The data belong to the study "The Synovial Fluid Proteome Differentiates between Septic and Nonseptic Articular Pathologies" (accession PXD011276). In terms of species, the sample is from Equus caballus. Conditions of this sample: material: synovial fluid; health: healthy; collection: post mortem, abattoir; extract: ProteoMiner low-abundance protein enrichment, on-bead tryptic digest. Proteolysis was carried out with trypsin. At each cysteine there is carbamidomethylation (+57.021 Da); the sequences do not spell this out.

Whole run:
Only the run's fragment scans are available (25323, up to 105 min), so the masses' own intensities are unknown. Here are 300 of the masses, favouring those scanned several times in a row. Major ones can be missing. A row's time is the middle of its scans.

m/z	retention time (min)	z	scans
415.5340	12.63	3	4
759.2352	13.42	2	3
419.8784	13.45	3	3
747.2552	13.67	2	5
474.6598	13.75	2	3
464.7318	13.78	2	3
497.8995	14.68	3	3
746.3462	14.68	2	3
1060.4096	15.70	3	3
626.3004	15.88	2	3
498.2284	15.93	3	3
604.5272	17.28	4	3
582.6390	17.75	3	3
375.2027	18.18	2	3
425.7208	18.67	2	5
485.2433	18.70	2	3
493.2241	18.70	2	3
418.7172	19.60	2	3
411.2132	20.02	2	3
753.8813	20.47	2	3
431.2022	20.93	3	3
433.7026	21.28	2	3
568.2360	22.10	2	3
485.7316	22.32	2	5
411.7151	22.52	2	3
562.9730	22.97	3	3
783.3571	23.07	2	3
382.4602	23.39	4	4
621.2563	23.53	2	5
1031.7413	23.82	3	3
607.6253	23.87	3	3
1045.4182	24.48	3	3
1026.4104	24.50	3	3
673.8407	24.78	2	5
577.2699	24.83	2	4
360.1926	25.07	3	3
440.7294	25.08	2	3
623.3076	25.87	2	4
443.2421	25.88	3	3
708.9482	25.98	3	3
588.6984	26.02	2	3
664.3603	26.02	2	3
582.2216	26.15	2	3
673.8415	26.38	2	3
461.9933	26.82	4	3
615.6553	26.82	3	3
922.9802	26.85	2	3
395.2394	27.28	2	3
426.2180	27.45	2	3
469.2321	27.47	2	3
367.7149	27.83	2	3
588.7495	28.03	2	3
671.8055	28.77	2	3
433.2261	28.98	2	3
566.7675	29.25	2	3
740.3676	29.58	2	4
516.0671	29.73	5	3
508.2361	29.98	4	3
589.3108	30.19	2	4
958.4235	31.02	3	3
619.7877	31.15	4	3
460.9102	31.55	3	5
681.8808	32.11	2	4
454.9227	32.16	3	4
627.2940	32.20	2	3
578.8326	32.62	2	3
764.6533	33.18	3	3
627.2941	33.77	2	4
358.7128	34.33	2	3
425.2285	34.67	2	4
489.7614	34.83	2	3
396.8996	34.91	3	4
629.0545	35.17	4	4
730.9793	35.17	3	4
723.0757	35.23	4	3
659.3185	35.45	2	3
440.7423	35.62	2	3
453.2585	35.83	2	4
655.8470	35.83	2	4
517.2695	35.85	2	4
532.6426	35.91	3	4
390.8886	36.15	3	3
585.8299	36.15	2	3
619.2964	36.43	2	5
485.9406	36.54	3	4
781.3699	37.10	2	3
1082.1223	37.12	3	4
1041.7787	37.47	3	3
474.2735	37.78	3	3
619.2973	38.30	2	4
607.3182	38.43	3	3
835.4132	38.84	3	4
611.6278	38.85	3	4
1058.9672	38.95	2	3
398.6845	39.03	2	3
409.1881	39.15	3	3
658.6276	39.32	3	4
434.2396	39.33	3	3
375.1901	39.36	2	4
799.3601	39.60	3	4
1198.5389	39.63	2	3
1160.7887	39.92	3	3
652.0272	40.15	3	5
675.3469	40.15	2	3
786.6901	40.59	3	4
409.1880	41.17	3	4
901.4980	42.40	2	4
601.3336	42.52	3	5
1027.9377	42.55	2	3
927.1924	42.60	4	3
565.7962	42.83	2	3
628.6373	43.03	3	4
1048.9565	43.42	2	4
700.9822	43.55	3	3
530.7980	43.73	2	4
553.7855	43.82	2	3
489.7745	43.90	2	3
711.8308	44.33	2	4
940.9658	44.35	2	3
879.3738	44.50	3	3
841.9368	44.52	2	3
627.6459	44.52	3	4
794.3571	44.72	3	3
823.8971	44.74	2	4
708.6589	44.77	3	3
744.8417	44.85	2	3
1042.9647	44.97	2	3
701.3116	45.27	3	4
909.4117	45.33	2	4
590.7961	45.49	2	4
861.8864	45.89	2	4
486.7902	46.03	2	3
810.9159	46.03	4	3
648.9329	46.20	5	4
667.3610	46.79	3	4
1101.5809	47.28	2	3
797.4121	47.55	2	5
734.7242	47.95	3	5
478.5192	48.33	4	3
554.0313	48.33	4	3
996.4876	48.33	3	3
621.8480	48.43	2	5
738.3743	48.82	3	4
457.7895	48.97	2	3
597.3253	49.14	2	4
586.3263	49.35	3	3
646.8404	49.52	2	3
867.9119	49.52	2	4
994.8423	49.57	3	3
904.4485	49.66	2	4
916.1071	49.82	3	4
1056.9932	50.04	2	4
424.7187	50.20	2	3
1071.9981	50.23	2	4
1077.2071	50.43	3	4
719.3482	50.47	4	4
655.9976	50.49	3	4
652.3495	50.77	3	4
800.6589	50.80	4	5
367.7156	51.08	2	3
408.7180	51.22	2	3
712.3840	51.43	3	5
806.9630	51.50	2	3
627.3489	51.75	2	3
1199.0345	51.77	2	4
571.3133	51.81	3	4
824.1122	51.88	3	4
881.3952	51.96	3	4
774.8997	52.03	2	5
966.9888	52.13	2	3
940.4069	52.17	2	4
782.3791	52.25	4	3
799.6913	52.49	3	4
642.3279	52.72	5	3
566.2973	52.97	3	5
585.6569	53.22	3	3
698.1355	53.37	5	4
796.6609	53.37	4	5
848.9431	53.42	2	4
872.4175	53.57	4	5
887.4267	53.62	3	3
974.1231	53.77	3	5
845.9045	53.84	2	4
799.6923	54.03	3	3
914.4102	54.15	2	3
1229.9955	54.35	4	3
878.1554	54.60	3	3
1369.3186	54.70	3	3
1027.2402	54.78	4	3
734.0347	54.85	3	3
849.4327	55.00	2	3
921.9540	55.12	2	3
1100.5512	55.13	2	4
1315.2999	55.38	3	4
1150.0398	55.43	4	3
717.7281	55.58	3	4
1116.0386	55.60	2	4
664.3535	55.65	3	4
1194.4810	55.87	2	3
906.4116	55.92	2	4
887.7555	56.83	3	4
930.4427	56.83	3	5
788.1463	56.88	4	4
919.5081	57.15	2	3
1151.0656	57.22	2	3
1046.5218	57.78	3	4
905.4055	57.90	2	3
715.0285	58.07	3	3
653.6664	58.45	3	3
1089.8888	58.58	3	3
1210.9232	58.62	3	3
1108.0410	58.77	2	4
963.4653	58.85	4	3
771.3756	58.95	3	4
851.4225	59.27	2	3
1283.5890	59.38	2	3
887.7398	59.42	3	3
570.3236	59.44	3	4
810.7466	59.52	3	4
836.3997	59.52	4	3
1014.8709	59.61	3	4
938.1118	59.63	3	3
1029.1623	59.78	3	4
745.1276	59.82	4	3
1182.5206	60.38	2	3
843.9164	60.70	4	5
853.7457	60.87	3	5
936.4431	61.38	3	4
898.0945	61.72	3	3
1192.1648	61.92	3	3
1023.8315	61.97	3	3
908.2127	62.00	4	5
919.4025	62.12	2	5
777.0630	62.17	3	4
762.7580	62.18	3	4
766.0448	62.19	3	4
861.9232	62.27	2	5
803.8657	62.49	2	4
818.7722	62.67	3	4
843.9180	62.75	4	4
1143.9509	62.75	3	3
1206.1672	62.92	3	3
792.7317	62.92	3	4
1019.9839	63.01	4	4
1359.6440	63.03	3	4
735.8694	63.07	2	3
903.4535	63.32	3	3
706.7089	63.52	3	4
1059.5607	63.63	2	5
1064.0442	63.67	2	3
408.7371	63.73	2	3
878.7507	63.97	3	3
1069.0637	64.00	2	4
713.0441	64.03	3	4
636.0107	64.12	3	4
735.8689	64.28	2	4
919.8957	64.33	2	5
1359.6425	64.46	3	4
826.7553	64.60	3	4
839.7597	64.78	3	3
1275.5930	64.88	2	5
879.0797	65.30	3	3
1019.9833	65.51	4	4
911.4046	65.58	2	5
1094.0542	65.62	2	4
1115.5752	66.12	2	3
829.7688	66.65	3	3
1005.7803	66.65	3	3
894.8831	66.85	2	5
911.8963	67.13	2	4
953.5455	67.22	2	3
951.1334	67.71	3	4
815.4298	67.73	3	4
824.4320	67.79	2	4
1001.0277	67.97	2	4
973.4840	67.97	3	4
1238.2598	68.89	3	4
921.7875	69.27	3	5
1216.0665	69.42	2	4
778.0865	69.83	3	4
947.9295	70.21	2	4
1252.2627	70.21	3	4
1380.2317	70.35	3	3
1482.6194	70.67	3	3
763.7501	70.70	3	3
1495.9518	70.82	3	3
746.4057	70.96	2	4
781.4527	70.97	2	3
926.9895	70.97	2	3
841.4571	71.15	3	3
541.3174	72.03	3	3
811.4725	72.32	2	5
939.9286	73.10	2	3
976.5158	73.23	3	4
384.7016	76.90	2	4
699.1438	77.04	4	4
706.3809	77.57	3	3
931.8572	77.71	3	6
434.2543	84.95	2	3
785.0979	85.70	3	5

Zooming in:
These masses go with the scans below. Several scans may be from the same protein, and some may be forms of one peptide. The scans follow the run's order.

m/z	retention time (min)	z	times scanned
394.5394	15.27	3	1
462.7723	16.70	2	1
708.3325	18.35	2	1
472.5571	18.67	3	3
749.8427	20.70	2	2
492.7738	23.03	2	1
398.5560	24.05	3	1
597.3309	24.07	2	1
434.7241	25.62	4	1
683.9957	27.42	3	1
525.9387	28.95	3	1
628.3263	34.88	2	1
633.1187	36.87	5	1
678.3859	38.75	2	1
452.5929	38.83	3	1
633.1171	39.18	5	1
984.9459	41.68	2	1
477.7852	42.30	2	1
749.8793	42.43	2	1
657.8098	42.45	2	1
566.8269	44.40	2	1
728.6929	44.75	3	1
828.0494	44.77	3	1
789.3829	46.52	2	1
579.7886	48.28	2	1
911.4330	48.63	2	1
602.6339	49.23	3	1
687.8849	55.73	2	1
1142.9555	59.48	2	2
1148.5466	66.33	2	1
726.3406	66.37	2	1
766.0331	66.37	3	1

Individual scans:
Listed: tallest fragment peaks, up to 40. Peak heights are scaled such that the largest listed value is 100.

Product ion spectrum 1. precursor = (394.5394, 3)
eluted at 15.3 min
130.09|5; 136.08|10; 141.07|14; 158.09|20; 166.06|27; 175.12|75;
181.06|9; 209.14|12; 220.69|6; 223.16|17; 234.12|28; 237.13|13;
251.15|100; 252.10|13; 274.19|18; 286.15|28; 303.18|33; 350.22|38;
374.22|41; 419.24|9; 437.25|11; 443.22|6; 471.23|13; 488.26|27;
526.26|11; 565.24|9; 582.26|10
Proposed peptide: LHVSEQNAQR (0.99)
Assigned peaks:
y1-NH3: 158.09
y1: 175.12
internal-HV-CO: 209.14
a2: 223.16
internal-HV: 237.13
b2: 251.15
y2-NH3: 286.15
y2: 303.18
b3: 350.22
y3: 374.22
b4-H2O: 419.24
b4: 437.25
y4-NH3: 471.23
y4: 488.26

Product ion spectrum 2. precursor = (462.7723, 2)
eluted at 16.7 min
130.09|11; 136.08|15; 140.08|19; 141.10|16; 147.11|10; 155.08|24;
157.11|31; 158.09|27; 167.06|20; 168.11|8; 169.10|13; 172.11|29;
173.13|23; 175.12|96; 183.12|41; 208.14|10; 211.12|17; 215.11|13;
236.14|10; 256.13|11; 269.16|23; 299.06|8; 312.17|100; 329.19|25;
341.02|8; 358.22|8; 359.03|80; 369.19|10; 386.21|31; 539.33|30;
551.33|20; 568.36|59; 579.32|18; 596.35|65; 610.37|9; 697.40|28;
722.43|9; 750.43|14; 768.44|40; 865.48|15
Proposed peptide: RASAPLPGR (0.99)
Assigned peaks:
internal-AP-CO: 141.10
internal-PG: 155.08
y1-H2O: 157.11
y1-NH3: 158.09
internal-AP: 169.10
y1: 175.12
b2-NH3: 211.12
y2-NH3: 215.11
internal-SAP: 256.13
y3-NH3: 312.17
y3: 329.19
a4: 358.22
b4-NH3: 369.19
b4: 386.21
y5: 539.33
a6: 568.36
b6-NH3: 579.32
b6: 596.35
y6: 610.37
y7: 697.40
a8: 722.43
b8: 750.43
y8: 768.44

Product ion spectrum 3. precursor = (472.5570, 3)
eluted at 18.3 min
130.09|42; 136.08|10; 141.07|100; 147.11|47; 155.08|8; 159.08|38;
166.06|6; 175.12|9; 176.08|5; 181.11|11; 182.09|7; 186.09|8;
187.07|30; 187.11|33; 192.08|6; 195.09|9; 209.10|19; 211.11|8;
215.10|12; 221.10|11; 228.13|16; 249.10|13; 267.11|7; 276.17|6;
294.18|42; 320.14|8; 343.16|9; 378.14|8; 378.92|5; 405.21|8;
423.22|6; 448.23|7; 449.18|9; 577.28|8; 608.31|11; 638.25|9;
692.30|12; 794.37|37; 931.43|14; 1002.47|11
Proposed peptide: ADVQAHGEGQEFK (0.99)
Assigned peaks:
y1-NH3: 130.09
y1: 147.11
a2: 159.08
internal-AH-CO: 181.11
internal-GQ: 186.09
b2: 187.07
internal-DV-CO: 187.11
internal-HG: 195.09
internal-AH: 209.10
internal-DV: 215.10
internal-VQ: 228.13
y2-H2O: 276.17
y2: 294.18
internal-DVQ: 343.16
y3-H2O: 405.21
y3: 423.22
y5: 608.31
y7: 794.37
y8: 931.43
y9: 1002.47

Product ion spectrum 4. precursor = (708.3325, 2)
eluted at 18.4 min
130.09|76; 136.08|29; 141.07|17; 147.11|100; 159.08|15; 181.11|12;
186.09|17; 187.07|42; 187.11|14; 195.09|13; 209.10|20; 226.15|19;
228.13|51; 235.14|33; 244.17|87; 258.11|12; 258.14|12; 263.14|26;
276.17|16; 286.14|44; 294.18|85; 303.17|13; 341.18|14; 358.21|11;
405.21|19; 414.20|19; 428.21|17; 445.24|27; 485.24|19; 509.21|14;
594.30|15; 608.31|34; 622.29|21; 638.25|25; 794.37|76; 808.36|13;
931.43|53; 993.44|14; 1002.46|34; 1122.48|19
The same neutral mass as scan 3, in a different charge state and at about the same time. Recurring here: that scan's b2, y1, y2, y5, y7, y8 and y9.
Proposed peptide: ADVQAHGEGQEFK (0.99)
Assigned peaks:
y1-NH3: 130.09
y1: 147.11
a2: 159.08
internal-AH-CO: 181.11
internal-GQ: 186.09
b2: 187.07
internal-HG: 195.09
internal-AH: 209.10
internal-VQ: 228.13
internal-QE: 258.11
a3: 258.14
y2-H2O: 276.17
b3: 286.14
y2: 294.18
y3-H2O: 405.21
b4: 414.20
b5: 485.24
a6: 594.30
y5: 608.31
b6: 622.29
y7: 794.37
b8: 808.36
y8: 931.43
b10: 993.44
y9: 1002.46
b11: 1122.48

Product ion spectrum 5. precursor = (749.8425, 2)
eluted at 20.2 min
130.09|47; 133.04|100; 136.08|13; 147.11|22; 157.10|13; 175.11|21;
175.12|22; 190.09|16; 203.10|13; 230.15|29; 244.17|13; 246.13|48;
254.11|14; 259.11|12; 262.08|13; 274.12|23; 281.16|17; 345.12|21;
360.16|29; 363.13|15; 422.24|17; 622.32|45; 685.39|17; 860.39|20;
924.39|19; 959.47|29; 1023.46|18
Proposed peptide: TTCLVDEEEM(+15.99)KK (0.99)
Assigned peaks:
y1-NH3: 130.09
imm. C(cam): 133.04
y1: 147.11
a2: 175.11
b2: 203.10
b3-H2O: 345.12
b3: 363.13
y3: 422.24
y7-CH4SO: 860.39
y7: 924.39
y8-CH4SO: 959.47
y8: 1023.46

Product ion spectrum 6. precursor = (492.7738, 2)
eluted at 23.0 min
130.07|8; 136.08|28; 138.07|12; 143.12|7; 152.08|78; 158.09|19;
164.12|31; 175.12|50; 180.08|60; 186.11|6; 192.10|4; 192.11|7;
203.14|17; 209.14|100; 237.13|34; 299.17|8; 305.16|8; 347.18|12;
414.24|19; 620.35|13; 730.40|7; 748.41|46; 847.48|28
Proposed peptide: HVQGIQFR (0.99)
Assigned peaks:
y1-NH3: 158.09
y1: 175.12
a2: 209.14
b2: 237.13
internal-QGI: 299.17
y2-NH3: 305.16
b3-H2O: 347.18
y5: 620.35
y6: 748.41
y7: 847.48

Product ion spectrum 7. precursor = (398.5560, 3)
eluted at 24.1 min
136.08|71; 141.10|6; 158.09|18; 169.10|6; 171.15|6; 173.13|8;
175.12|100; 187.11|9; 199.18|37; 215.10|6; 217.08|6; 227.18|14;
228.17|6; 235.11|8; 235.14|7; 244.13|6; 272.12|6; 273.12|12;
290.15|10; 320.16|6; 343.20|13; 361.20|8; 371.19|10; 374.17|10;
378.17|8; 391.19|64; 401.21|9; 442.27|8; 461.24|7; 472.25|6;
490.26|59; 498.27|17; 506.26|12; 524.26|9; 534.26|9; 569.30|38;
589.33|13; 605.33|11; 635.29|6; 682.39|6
Proposed peptide: VKDVYVVTDR (0.99)
Assigned peaks:
imm. Y: 136.08
y1-NH3: 158.09
y1: 175.12
internal-DV-CO: 187.11
internal-DV: 215.10
internal-TD: 217.08
b2: 228.17
internal-KD: 244.13
y2-NH3: 273.12
y2: 290.15
b3: 343.20
y3-NH3: 374.17
internal-DVY: 378.17
y3: 391.19
b4: 442.27
y4-H2O: 472.25
y4: 490.26
internal-KDVY: 506.26
y5: 589.33
b5: 605.33
Apparently also in the isolation window: IIAPPER [z=2] - b2 227.18, y3 401.21, y4 498.27, y5 569.30, y6 682.39

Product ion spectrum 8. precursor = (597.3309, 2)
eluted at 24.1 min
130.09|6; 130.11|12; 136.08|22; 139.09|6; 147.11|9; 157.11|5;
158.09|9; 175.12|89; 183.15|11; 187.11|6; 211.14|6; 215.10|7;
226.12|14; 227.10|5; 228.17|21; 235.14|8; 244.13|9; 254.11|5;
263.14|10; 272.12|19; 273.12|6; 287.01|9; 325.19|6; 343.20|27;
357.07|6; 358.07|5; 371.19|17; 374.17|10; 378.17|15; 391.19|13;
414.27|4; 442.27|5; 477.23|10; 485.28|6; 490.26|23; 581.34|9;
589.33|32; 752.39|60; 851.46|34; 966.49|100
Same neutral mass as scan 7, at another charge and at about the same time. The peaks in common include that scan's b2, b3, b4, y1, y3, y4 and y5.
Proposed peptide: VKDVYVVTDR (0.99)
Assigned peaks:
imm. Y: 136.08
y1-H2O: 157.11
y1-NH3: 158.09
y1: 175.12
internal-DV-CO: 187.11
b2-NH3: 211.14
internal-DV: 215.10
b2: 228.17
internal-VY-CO: 235.14
internal-KD: 244.13
internal-VY: 263.14
y2-NH3: 273.12
b3-H2O: 325.19
b3: 343.20
y3-NH3: 374.17
internal-DVY: 378.17
y3: 391.19
a4: 414.27
b4: 442.27
internal-DVYV: 477.23
y4: 490.26
y5: 589.33
y6: 752.39
y7: 851.46
y8: 966.49

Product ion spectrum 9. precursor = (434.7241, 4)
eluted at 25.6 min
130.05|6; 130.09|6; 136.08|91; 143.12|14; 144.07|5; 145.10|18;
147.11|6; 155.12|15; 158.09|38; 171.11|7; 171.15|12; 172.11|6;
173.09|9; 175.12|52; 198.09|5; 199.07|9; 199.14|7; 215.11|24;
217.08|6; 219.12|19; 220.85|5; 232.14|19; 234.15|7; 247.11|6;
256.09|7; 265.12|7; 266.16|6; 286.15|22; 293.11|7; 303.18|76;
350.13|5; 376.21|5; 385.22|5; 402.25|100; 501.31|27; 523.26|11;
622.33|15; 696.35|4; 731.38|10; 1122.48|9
Proposed peptide: HKQYYEGSEIVVAGR (0.99)
Assigned peaks:
imm. Y: 136.08
internal-VA-CO: 143.12
y1-NH3: 158.09
internal-VA: 171.11
internal-VV-CO: 171.15
y1: 175.12
internal-SE-H2O: 199.07
internal-VV: 199.14
y2-NH3: 215.11
internal-SE: 217.08
y2: 232.14
internal-YE-CO: 265.12
b2: 266.16
y3-NH3: 286.15
internal-YE: 293.11
y3: 303.18
internal-YEG: 350.13
b3-H2O: 376.21
y4-NH3: 385.22
y4: 402.25
y5: 501.31
b9: 1122.48

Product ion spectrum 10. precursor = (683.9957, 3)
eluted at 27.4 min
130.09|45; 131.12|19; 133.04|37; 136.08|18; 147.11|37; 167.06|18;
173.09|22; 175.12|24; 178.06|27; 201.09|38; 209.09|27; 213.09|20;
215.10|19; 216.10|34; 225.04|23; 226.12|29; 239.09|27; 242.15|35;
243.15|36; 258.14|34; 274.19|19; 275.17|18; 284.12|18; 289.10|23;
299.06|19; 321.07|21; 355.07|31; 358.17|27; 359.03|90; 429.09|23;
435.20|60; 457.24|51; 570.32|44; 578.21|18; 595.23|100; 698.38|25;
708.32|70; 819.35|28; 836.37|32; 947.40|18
Proposed peptide: NKDVLQAETSQQLCCQK (0.99)
Assigned peaks:
y1-NH3: 130.09
imm. C(cam): 133.04
y1: 147.11
internal-AE-CO: 173.09
internal-AE: 201.09
internal-DV: 215.10
internal-SQ: 216.10
b2-NH3: 226.12
internal-LQ: 242.15
b2: 243.15
y2-NH3: 258.14
y2: 275.17
internal-CQ: 289.10
internal-CC: 321.07
b3: 358.17
y3: 435.20
b4: 457.24
b5: 570.32
y4-NH3: 578.21
y4: 595.23
b6: 698.38
y5: 708.32
y6-NH3: 819.35
y6: 836.37
y7-NH3: 947.40

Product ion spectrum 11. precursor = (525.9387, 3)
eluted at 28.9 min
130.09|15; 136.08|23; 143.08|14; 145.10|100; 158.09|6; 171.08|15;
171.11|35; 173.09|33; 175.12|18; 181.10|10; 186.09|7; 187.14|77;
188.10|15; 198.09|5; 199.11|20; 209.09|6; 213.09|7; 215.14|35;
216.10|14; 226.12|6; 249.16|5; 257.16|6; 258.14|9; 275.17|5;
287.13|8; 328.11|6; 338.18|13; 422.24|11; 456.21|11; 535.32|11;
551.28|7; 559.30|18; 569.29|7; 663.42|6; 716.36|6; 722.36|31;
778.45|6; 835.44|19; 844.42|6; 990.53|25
Proposed peptide: TANTPTPDDKLFQK (0.99)
Assigned peaks:
y1-NH3: 130.09
a2: 145.10
b2: 173.09
y2-H2O: 257.16
y2-NH3: 258.14
y2: 275.17
b3: 287.13
internal-PDD: 328.11
y3: 422.24
internal-PDDK: 456.21
y4: 535.32
internal-PDDKL: 569.29
y5: 663.42
internal-PDDKLF: 716.36
y6: 778.45
y8: 990.53

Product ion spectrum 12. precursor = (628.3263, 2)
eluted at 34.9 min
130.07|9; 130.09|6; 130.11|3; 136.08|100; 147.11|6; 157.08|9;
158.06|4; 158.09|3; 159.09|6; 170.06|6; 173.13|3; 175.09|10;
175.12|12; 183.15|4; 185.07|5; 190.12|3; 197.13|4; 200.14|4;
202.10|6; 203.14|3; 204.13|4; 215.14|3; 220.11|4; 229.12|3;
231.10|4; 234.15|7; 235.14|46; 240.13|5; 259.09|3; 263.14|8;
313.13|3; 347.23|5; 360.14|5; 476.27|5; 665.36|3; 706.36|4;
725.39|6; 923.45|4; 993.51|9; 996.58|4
Proposed peptide: YVSSLTEEISK (0.85)
Assigned peaks:
y1-NH3: 130.09
imm. Y: 136.08
y1: 147.11
internal-LT-H2O: 197.13
internal-LT: 215.14
internal-TE: 231.10
y2: 234.15
a2: 235.14
internal-EE: 259.09
b2: 263.14
y3: 347.23
internal-TEE: 360.14
y4: 476.27
y6: 706.36
y9: 993.51

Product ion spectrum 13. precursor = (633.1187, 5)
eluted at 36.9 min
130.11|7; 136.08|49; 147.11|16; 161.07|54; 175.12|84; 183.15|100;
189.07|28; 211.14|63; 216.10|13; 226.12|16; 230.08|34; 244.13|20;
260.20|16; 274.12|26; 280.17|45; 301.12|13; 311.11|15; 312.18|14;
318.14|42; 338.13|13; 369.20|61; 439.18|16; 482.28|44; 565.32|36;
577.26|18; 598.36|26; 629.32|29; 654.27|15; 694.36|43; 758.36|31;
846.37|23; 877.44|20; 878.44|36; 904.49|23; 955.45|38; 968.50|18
Proposed peptide: GMEDKDGLKPIIDKPPEDSQPLEM(+15.99)LGHR (0.90)
Assigned peaks:
a2: 161.07
y1: 175.12
b2: 189.07
y2: 312.18
y3: 369.20
internal-PPED: 439.18
y4: 482.28
y5-CH4SO: 565.32
y5: 629.32
internal-PPEDSQ: 654.27
y6-CH4SO: 694.36
y6: 758.36
b8: 846.37
y8: 968.50

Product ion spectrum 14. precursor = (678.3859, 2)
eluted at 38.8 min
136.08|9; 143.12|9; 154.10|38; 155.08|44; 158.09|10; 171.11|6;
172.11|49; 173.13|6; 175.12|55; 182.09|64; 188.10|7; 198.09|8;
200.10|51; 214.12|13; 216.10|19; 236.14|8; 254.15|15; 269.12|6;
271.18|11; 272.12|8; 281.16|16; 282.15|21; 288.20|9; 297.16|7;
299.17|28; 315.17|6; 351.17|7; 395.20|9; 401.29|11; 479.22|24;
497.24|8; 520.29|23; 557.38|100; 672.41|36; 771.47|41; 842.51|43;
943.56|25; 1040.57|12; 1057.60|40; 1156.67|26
Proposed peptide: QAVNTAVDGVIIR (0.99)
Assigned peaks:
internal-AV-CO: 143.12
y1-NH3: 158.09
internal-AV: 171.11
a2: 172.11
y1: 175.12
b2-H2O: 182.09
internal-NT-CO: 188.10
internal-NT-H2O: 198.09
b2: 200.10
internal-VN: 214.12
internal-NT: 216.10
a3: 271.18
internal-VDG: 272.12
b3-H2O: 281.16
b3-NH3: 282.15
y2: 288.20
internal-VNT-H2O: 297.16
b3: 299.17
internal-VNT: 315.17
b4-H2O: 395.20
y3: 401.29
b5-NH3: 497.24
y5: 557.38
y6: 672.41
y7: 771.47
y8: 842.51
y9: 943.56
y10-NH3: 1040.57
y10: 1057.60
y11: 1156.67

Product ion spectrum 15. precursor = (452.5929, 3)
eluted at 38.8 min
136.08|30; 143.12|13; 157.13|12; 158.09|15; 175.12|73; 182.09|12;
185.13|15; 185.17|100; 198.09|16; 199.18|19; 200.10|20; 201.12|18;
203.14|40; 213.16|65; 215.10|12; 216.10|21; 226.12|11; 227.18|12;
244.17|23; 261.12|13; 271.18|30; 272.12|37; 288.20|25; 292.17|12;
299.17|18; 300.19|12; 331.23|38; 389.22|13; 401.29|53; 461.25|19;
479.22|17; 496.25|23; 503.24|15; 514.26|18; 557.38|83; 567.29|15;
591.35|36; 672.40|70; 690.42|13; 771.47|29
The same neutral mass as scan 14, at another charge and at about the same time. The peaks in common include scan 14's b2, b3, y1, y2, y3, y5, y6 and y7.
Proposed peptide: QAVNTAVDGVIIR (0.99)
Assigned peaks:
y1-NH3: 158.09
y1: 175.12
b2-H2O: 182.09
internal-VI-CO: 185.17
internal-NT-H2O: 198.09
internal-II-CO: 199.18
b2: 200.10
internal-VI: 213.16
internal-VD: 215.10
internal-NT: 216.10
internal-II: 227.18
a3: 271.18
internal-VDG: 272.12
y2: 288.20
b3: 299.17
y3: 401.29
b5-H2O: 496.25
b5: 514.26
y5: 557.38
b6-H2O: 567.29
y6: 672.40
y7: 771.47

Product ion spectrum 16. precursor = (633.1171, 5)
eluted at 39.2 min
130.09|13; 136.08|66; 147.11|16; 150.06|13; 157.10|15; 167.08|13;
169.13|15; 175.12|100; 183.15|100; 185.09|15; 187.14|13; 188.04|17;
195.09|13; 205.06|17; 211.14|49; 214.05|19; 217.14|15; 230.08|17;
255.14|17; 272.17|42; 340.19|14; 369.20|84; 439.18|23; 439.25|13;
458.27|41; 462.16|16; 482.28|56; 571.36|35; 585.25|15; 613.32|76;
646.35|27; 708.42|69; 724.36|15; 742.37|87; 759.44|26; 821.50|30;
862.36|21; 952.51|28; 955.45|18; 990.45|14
The same precursor as scan 13, but 2 min later. A modification may sit on another residue here, which would move the fragments between the two sites. The peaks in common include scan 13's y1, y3 and y4.
Proposed peptide: GM(+15.99)EDKDGLKPIIDKPPEDSQPLEMLGHR (0.90)
Assigned peaks:
y1: 175.12
b2: 205.06
internal-PLE: 340.19
y3: 369.20
internal-PPED: 439.18
internal-PIID: 439.25
y4: 482.28
y5: 613.32
y6-H2O: 724.36
y6: 742.37
b8: 862.36
y8: 952.51
b9: 990.45

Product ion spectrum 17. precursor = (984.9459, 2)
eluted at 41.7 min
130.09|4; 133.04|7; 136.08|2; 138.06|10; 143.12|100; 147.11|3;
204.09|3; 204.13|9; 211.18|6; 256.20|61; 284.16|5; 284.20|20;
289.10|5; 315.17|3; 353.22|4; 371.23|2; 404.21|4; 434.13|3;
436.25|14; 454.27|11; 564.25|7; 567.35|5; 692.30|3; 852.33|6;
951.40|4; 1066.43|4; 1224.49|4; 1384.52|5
Proposed peptide: unknown

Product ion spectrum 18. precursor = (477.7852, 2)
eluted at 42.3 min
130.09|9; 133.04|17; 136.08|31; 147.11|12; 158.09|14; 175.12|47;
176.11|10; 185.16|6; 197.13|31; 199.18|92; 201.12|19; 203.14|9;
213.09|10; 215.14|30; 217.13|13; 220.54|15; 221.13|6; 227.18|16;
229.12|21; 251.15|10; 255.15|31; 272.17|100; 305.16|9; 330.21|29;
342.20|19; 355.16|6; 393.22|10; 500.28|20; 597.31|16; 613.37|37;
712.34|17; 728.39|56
Proposed peptide: LLDLVEPR (0.99)
Assigned peaks:
y1-NH3: 158.09
y1: 175.12
a2: 199.18
internal-LD-CO: 201.12
b2: 227.18
internal-LD: 229.12
y2-NH3: 255.15
y2: 272.17
b3: 342.20
y4: 500.28
y5: 613.37
y6: 728.39

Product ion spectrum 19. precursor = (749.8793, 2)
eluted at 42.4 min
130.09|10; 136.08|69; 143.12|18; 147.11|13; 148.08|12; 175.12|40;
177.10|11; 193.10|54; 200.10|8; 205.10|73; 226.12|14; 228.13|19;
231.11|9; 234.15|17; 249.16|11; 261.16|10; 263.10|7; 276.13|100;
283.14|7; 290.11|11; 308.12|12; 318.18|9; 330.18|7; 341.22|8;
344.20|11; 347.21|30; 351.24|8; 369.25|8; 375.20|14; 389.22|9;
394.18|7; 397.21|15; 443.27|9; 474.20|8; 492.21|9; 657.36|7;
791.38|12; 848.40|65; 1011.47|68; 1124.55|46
Proposed peptide: FGAVLYGGSGCALAR (0.99)
Assigned peaks:
imm. Y: 136.08
y1: 175.12
a2: 177.10
b2: 205.10
internal-GAV: 228.13
b3: 276.13
internal-GAVL: 341.22
a4: 347.21
b4: 375.20
y8: 791.38
y9: 848.40
y10: 1011.47
y11: 1124.55

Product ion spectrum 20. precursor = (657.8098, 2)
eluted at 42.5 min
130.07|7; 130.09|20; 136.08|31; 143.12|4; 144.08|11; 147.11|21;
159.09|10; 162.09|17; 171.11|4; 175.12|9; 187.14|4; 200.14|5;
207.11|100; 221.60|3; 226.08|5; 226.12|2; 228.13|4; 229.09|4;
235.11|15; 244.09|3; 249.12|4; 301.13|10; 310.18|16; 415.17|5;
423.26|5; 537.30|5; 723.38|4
Proposed peptide: SFENNWNIYK (0.99)
Assigned peaks:
y1-NH3: 130.09
imm. Y: 136.08
y1: 147.11
imm. W: 159.09
internal-NI-CO: 200.14
a2: 207.11
internal-EN-H2O: 226.08
internal-NI: 228.13
internal-NN: 229.09
b2: 235.11
internal-EN: 244.09
internal-NW: 301.13
y2: 310.18
internal-NNW: 415.17
y3: 423.26
y4: 537.30
y5: 723.38

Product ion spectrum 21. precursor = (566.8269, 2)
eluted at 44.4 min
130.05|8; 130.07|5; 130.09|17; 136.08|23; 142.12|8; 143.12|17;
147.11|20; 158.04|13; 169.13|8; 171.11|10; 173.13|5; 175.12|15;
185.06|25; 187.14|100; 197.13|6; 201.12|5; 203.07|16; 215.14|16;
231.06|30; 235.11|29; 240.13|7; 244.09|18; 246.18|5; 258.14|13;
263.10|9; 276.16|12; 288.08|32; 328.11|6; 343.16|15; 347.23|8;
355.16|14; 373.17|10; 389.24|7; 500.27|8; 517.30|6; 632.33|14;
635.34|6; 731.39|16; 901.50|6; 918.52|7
Proposed peptide: TIEDTLLTVK (0.90)
Assigned peaks:
y1-NH3: 130.09
y1: 147.11
a2: 187.14
b2-H2O: 197.13
b2: 215.14
y2: 246.18
y3: 347.23
y8: 918.52

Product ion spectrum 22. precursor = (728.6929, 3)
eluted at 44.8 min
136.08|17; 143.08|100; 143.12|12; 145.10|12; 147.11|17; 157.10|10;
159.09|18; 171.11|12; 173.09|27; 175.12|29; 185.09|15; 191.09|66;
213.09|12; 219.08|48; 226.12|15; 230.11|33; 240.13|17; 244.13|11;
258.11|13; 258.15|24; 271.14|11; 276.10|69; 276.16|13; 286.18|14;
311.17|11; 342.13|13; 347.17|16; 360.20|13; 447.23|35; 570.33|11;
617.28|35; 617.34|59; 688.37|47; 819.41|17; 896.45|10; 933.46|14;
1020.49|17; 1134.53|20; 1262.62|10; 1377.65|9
Proposed peptide: SMGVTALFDKNSNMAGISGQR (0.99)
Assigned peaks:
internal-GI-CO: 143.12
internal-TA-CO: 145.10
internal-GV: 157.10
internal-GI: 171.11
internal-TA: 173.09
y1: 175.12
a2: 191.09
b2: 219.08
internal-GVT-H2O: 240.13
internal-DK: 244.13
internal-GVT: 258.15
b3: 276.10
internal-TAL: 286.18
y3: 360.20
y4: 447.23
y6: 617.34
y7: 688.37
y8: 819.41
y17-H2O²⁺: 896.45
y9: 933.46
y10: 1020.49
y11: 1134.53
y12: 1262.62
y13: 1377.65

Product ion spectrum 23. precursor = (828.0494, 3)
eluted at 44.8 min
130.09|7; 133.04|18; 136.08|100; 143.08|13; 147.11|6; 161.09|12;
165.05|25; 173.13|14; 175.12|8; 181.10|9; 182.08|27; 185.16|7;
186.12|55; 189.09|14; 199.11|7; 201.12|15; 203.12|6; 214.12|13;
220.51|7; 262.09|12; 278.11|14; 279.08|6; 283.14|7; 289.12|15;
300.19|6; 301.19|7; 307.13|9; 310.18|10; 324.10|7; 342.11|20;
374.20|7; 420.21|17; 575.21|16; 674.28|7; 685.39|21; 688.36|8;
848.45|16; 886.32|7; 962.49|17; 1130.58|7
Proposed peptide: none found

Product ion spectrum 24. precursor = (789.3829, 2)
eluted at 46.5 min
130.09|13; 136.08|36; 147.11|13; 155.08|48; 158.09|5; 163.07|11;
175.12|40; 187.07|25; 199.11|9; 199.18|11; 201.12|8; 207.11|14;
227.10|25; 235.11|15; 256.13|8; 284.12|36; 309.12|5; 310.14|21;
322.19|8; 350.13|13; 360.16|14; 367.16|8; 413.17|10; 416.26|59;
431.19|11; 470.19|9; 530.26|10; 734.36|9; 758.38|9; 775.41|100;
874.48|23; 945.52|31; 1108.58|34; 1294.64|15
Proposed peptide: GPEGEYAVPFDAVAR (0.99)
Assigned peaks:
imm. Y: 136.08
b2: 155.08
y1-NH3: 158.09
y1: 175.12
internal-EG: 187.07
internal-PE-CO: 199.11
internal-YA-CO: 207.11
internal-PE: 227.10
internal-YA: 235.11
a3: 256.13
b3: 284.12
internal-GEY: 350.13
internal-PFD: 360.16
internal-PEGE: 413.17
y4: 416.26
internal-PFDA: 431.19
b5: 470.19
internal-PFDAV: 530.26
y7-NH3: 758.38
y7: 775.41
y8: 874.48
y9: 945.52
y10: 1108.58
y12: 1294.64

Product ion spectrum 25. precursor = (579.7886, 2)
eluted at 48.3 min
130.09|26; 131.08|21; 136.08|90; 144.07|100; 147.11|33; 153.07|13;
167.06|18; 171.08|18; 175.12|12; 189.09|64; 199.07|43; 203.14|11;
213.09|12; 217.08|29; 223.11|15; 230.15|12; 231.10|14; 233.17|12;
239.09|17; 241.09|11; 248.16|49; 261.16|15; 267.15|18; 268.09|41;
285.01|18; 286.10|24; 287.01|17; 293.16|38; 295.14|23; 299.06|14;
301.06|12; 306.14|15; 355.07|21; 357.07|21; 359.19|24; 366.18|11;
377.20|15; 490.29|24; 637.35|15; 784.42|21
Proposed peptide: DTSAFFLETK (0.99)
Assigned peaks:
y1-NH3: 130.09
y1: 147.11
a2: 189.09
b2-H2O: 199.07
b2: 217.08
y2-H2O: 230.15
y2: 248.16
b3-H2O: 286.10
internal-SAF: 306.14
y3-H2O: 359.19
internal-AFF: 366.18
y3: 377.20
y4: 490.29
y5: 637.35
y6: 784.42

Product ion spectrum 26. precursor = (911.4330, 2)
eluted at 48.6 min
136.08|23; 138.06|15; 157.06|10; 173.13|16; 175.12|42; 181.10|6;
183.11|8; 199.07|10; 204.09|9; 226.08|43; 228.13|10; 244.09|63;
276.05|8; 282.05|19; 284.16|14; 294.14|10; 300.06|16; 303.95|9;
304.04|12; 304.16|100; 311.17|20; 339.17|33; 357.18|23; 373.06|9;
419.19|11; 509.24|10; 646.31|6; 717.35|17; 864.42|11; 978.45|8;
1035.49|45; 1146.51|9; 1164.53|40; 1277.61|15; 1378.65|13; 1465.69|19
Proposed peptide: ENLSTIEGNFANIDER (0.99)
Assigned peaks:
y1: 175.12
b2-H2O: 226.08
internal-NL: 228.13
b2: 244.09
y2: 304.16
b3-H2O: 339.17
b3: 357.18
y3: 419.19
y9-H2O²⁺: 509.24
y5: 646.31
y6: 717.35
y7: 864.42
y9: 1035.49
y10-H2O: 1146.51
y10: 1164.53
y11: 1277.61
y12: 1378.65
y13: 1465.69

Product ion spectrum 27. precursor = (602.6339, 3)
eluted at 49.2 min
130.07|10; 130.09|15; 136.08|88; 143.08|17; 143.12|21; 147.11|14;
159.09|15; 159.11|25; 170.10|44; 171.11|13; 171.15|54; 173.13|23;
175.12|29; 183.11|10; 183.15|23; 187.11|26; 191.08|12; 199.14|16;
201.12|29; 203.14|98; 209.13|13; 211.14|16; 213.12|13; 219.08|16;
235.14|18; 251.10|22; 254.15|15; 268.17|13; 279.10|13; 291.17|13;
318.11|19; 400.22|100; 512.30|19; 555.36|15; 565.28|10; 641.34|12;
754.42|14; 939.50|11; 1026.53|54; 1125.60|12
Proposed peptide: ISMADYVSGQLEHVTR (0.99)
Assigned peaks:
imm. Y: 136.08
a2: 173.13
y1: 175.12
b2-H2O: 183.11
b2: 201.12
internal-MAD: 318.11
y4: 512.30
y5: 641.34
y6: 754.42
y8: 939.50
y9: 1026.53
y10: 1125.60

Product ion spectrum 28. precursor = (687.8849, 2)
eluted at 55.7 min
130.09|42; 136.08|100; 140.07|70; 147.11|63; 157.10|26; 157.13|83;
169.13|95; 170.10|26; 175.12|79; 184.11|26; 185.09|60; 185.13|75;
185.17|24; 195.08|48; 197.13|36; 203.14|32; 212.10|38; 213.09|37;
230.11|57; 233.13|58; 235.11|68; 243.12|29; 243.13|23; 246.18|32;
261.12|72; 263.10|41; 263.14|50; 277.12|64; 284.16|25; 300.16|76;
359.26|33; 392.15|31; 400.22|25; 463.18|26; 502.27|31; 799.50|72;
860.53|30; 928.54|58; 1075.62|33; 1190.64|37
Proposed peptide: IADFELPTITVR (0.90)
Assigned peaks:
a2: 157.13
y1: 175.12
b2: 185.13
b3: 300.16
internal-DFE: 392.15
internal-ADFE: 463.18
y7: 799.50
y8: 928.54
y9: 1075.62
y10: 1190.64

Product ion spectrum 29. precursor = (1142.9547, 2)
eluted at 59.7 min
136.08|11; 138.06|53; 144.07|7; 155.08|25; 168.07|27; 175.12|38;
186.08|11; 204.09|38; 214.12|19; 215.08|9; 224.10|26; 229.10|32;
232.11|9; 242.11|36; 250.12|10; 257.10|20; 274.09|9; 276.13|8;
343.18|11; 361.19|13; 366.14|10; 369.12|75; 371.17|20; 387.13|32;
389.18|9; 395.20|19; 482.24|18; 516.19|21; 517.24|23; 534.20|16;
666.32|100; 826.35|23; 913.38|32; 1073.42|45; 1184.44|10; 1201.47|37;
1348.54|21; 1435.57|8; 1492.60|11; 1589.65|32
Proposed peptide: no confident match

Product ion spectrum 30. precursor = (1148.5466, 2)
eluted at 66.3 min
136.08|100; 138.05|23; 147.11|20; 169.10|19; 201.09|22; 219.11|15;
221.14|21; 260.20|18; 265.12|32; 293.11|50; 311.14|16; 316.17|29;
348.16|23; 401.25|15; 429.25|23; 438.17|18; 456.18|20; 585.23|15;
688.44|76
Proposed peptide: EYYFAEAQAADFSDPAFILK (0.90)
Assigned peaks:
imm. Y: 136.08
y1: 147.11
internal-PA: 169.10
internal-AE: 201.09
internal-FA: 219.11
y2: 260.20
a2: 265.12
b2: 293.11
internal-YF: 311.14
internal-PAF: 316.17
internal-FAE: 348.16
internal-PAFI: 429.25
b3-H2O: 438.17
b3: 456.18
b4-H2O: 585.23
y6: 688.44

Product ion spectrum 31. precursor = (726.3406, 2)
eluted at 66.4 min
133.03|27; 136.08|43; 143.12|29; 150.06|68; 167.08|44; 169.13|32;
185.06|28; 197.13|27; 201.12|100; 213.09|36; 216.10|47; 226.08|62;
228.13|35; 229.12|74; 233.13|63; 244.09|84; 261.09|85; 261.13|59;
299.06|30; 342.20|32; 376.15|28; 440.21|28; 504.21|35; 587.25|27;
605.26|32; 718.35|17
Proposed peptide: M(+15.99)LDQTLLDLNEM (0.90)
Assigned peaks:
y1: 150.06
b2-CH4SO: 197.13
a2: 233.13
y2-H2O: 261.09
b2: 261.13
internal-LLD: 342.20
b3: 376.15
b4-CH4SO: 440.21
b4: 504.21
b5-H2O: 587.25
b5: 605.26
b6: 718.35

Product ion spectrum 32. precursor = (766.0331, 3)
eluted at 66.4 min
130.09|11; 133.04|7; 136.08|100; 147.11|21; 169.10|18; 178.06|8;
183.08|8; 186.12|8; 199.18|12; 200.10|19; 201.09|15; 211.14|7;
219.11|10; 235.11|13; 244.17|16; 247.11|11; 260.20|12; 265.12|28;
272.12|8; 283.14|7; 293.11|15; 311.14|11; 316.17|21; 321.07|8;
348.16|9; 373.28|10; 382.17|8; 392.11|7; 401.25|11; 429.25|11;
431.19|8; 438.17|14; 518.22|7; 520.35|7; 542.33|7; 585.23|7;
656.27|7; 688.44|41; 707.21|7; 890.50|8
Same neutral mass as scan 30, in a different charge state and at about the same time. Recurring here: scan 30's b2, y1, y2 and y6.
Proposed peptide: EYYFAEAQAADFSDPAFILK (0.90)
Assigned peaks:
y1-NH3: 130.09
imm. Y: 136.08
y1: 147.11
internal-PA: 169.10
internal-AE-H2O: 183.08
internal-AQ: 200.10
internal-AE: 201.09
internal-FA: 219.11
internal-FS: 235.11
y2: 260.20
a2: 265.12
internal-AEA: 272.12
internal-YF-CO: 283.14
b2: 293.11
internal-YF: 311.14
internal-PAF: 316.17
internal-FAE: 348.16
y3: 373.28
internal-YFA: 382.17
internal-PAFI: 429.25
internal-DPAF: 431.19
b3-H2O: 438.17
y4: 520.35
internal-PAFIL: 542.33
b4-H2O: 585.23
b5-H2O: 656.27
y6: 688.44
y8: 890.50

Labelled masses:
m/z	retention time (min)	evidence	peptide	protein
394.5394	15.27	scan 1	LHVSEQNAQR	APOB
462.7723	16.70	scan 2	RASAPLPGR	HSPB6
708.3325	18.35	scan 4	ADVQAHGEGQEFK	ITIH1
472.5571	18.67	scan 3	ADVQAHGEGQEFK	ITIH1
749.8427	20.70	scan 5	TTCLVDEEEM(+15.99)KK	ITIH1
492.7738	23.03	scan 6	HVQGIQFR	AGL
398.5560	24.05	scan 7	VKDVYVVTDR	GPNMB
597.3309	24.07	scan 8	VKDVYVVTDR	GPNMB
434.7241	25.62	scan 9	HKQYYEGSEIVVAGR	ITIH1
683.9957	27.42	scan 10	NKDVLQAETSQQLCCQK	SNX6
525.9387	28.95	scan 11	TANTPTPDDKLFQK	CPN1
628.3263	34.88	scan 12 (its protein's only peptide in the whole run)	YVSSLTEEISK	LMAN1 (rests on one peptide)
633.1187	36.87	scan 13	GMEDKDGLKPIIDKPPEDSQPLEM(+15.99)LGHR	ITIH1
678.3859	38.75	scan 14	QAVNTAVDGVIIR	ITIH1
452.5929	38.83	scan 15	QAVNTAVDGVIIR	ITIH1
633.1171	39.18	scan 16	GM(+15.99)EDKDGLKPIIDKPPEDSQPLEMLGHR	ITIH1
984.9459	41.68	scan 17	unknown	-
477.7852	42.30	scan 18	LLDLVEPR	MROH1
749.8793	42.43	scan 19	FGAVLYGGSGCALAR	DOK2
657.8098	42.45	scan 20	SFENNWNIYK	PFKL
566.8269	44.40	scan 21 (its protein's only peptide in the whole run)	TIEDTLLTVK	ARFIP1 (rests on one peptide)
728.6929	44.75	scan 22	SMGVTALFDKNSNMAGISGQR	SERPIND1
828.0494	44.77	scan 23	unknown	-
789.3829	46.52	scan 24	GPEGEYAVPFDAVAR	DOK2
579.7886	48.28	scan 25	DTSAFFLETK	DOK2
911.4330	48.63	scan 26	ENLSTIEGNFANIDER	DCTN2
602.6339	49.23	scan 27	ISMADYVSGQLEHVTR	PFKL
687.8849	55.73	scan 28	IADFELPTITVR	APOB
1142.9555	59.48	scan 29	unknown	-
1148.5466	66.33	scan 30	EYYFAEAQAADFSDPAFILK	SERPIND1
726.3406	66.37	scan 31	M(+15.99)LDQTLLDLNEM	TPM3
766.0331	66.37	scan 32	EYYFAEAQAADFSDPAFILK	SERPIND1

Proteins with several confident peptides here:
- Scans 1 and 28: 2 peptides of Apolipoprotein B (APOB, A0A3Q2HRX3). These scans cover residues 330-339 and 3839-3850 of its 4562 residues.
- Scans 3, 4, 5, 9, 13, 14, 15 and 16: 5 peptides of Inter-alpha-trypsin inhibitor heavy chain H1 (ITIH1, A0A9L0S1S1). These scans cover residues 41-53, 499-513, 524-548 and 612-639 of its 908 residues.
- Scans 19, 24 and 25: 3 peptides of Docking protein 2 (DOK2, A0A3Q2HXA5). These scans cover residues 58-72, 112-121 and 326-340 of its 444 residues.
- Scans 20 and 27: 2 peptides of ATP-dependent 6-phosphofructokinase (PFKL, A0A9L0S0F5). These scans cover residues 376-385 and 755-770 of its 779 residues.
- Scans 22, 30 and 32: 2 peptides of Serpin family D member 1 (SERPIND1, F7BM31). These scans cover residues 239-258 and 408-428 of its 496 residues.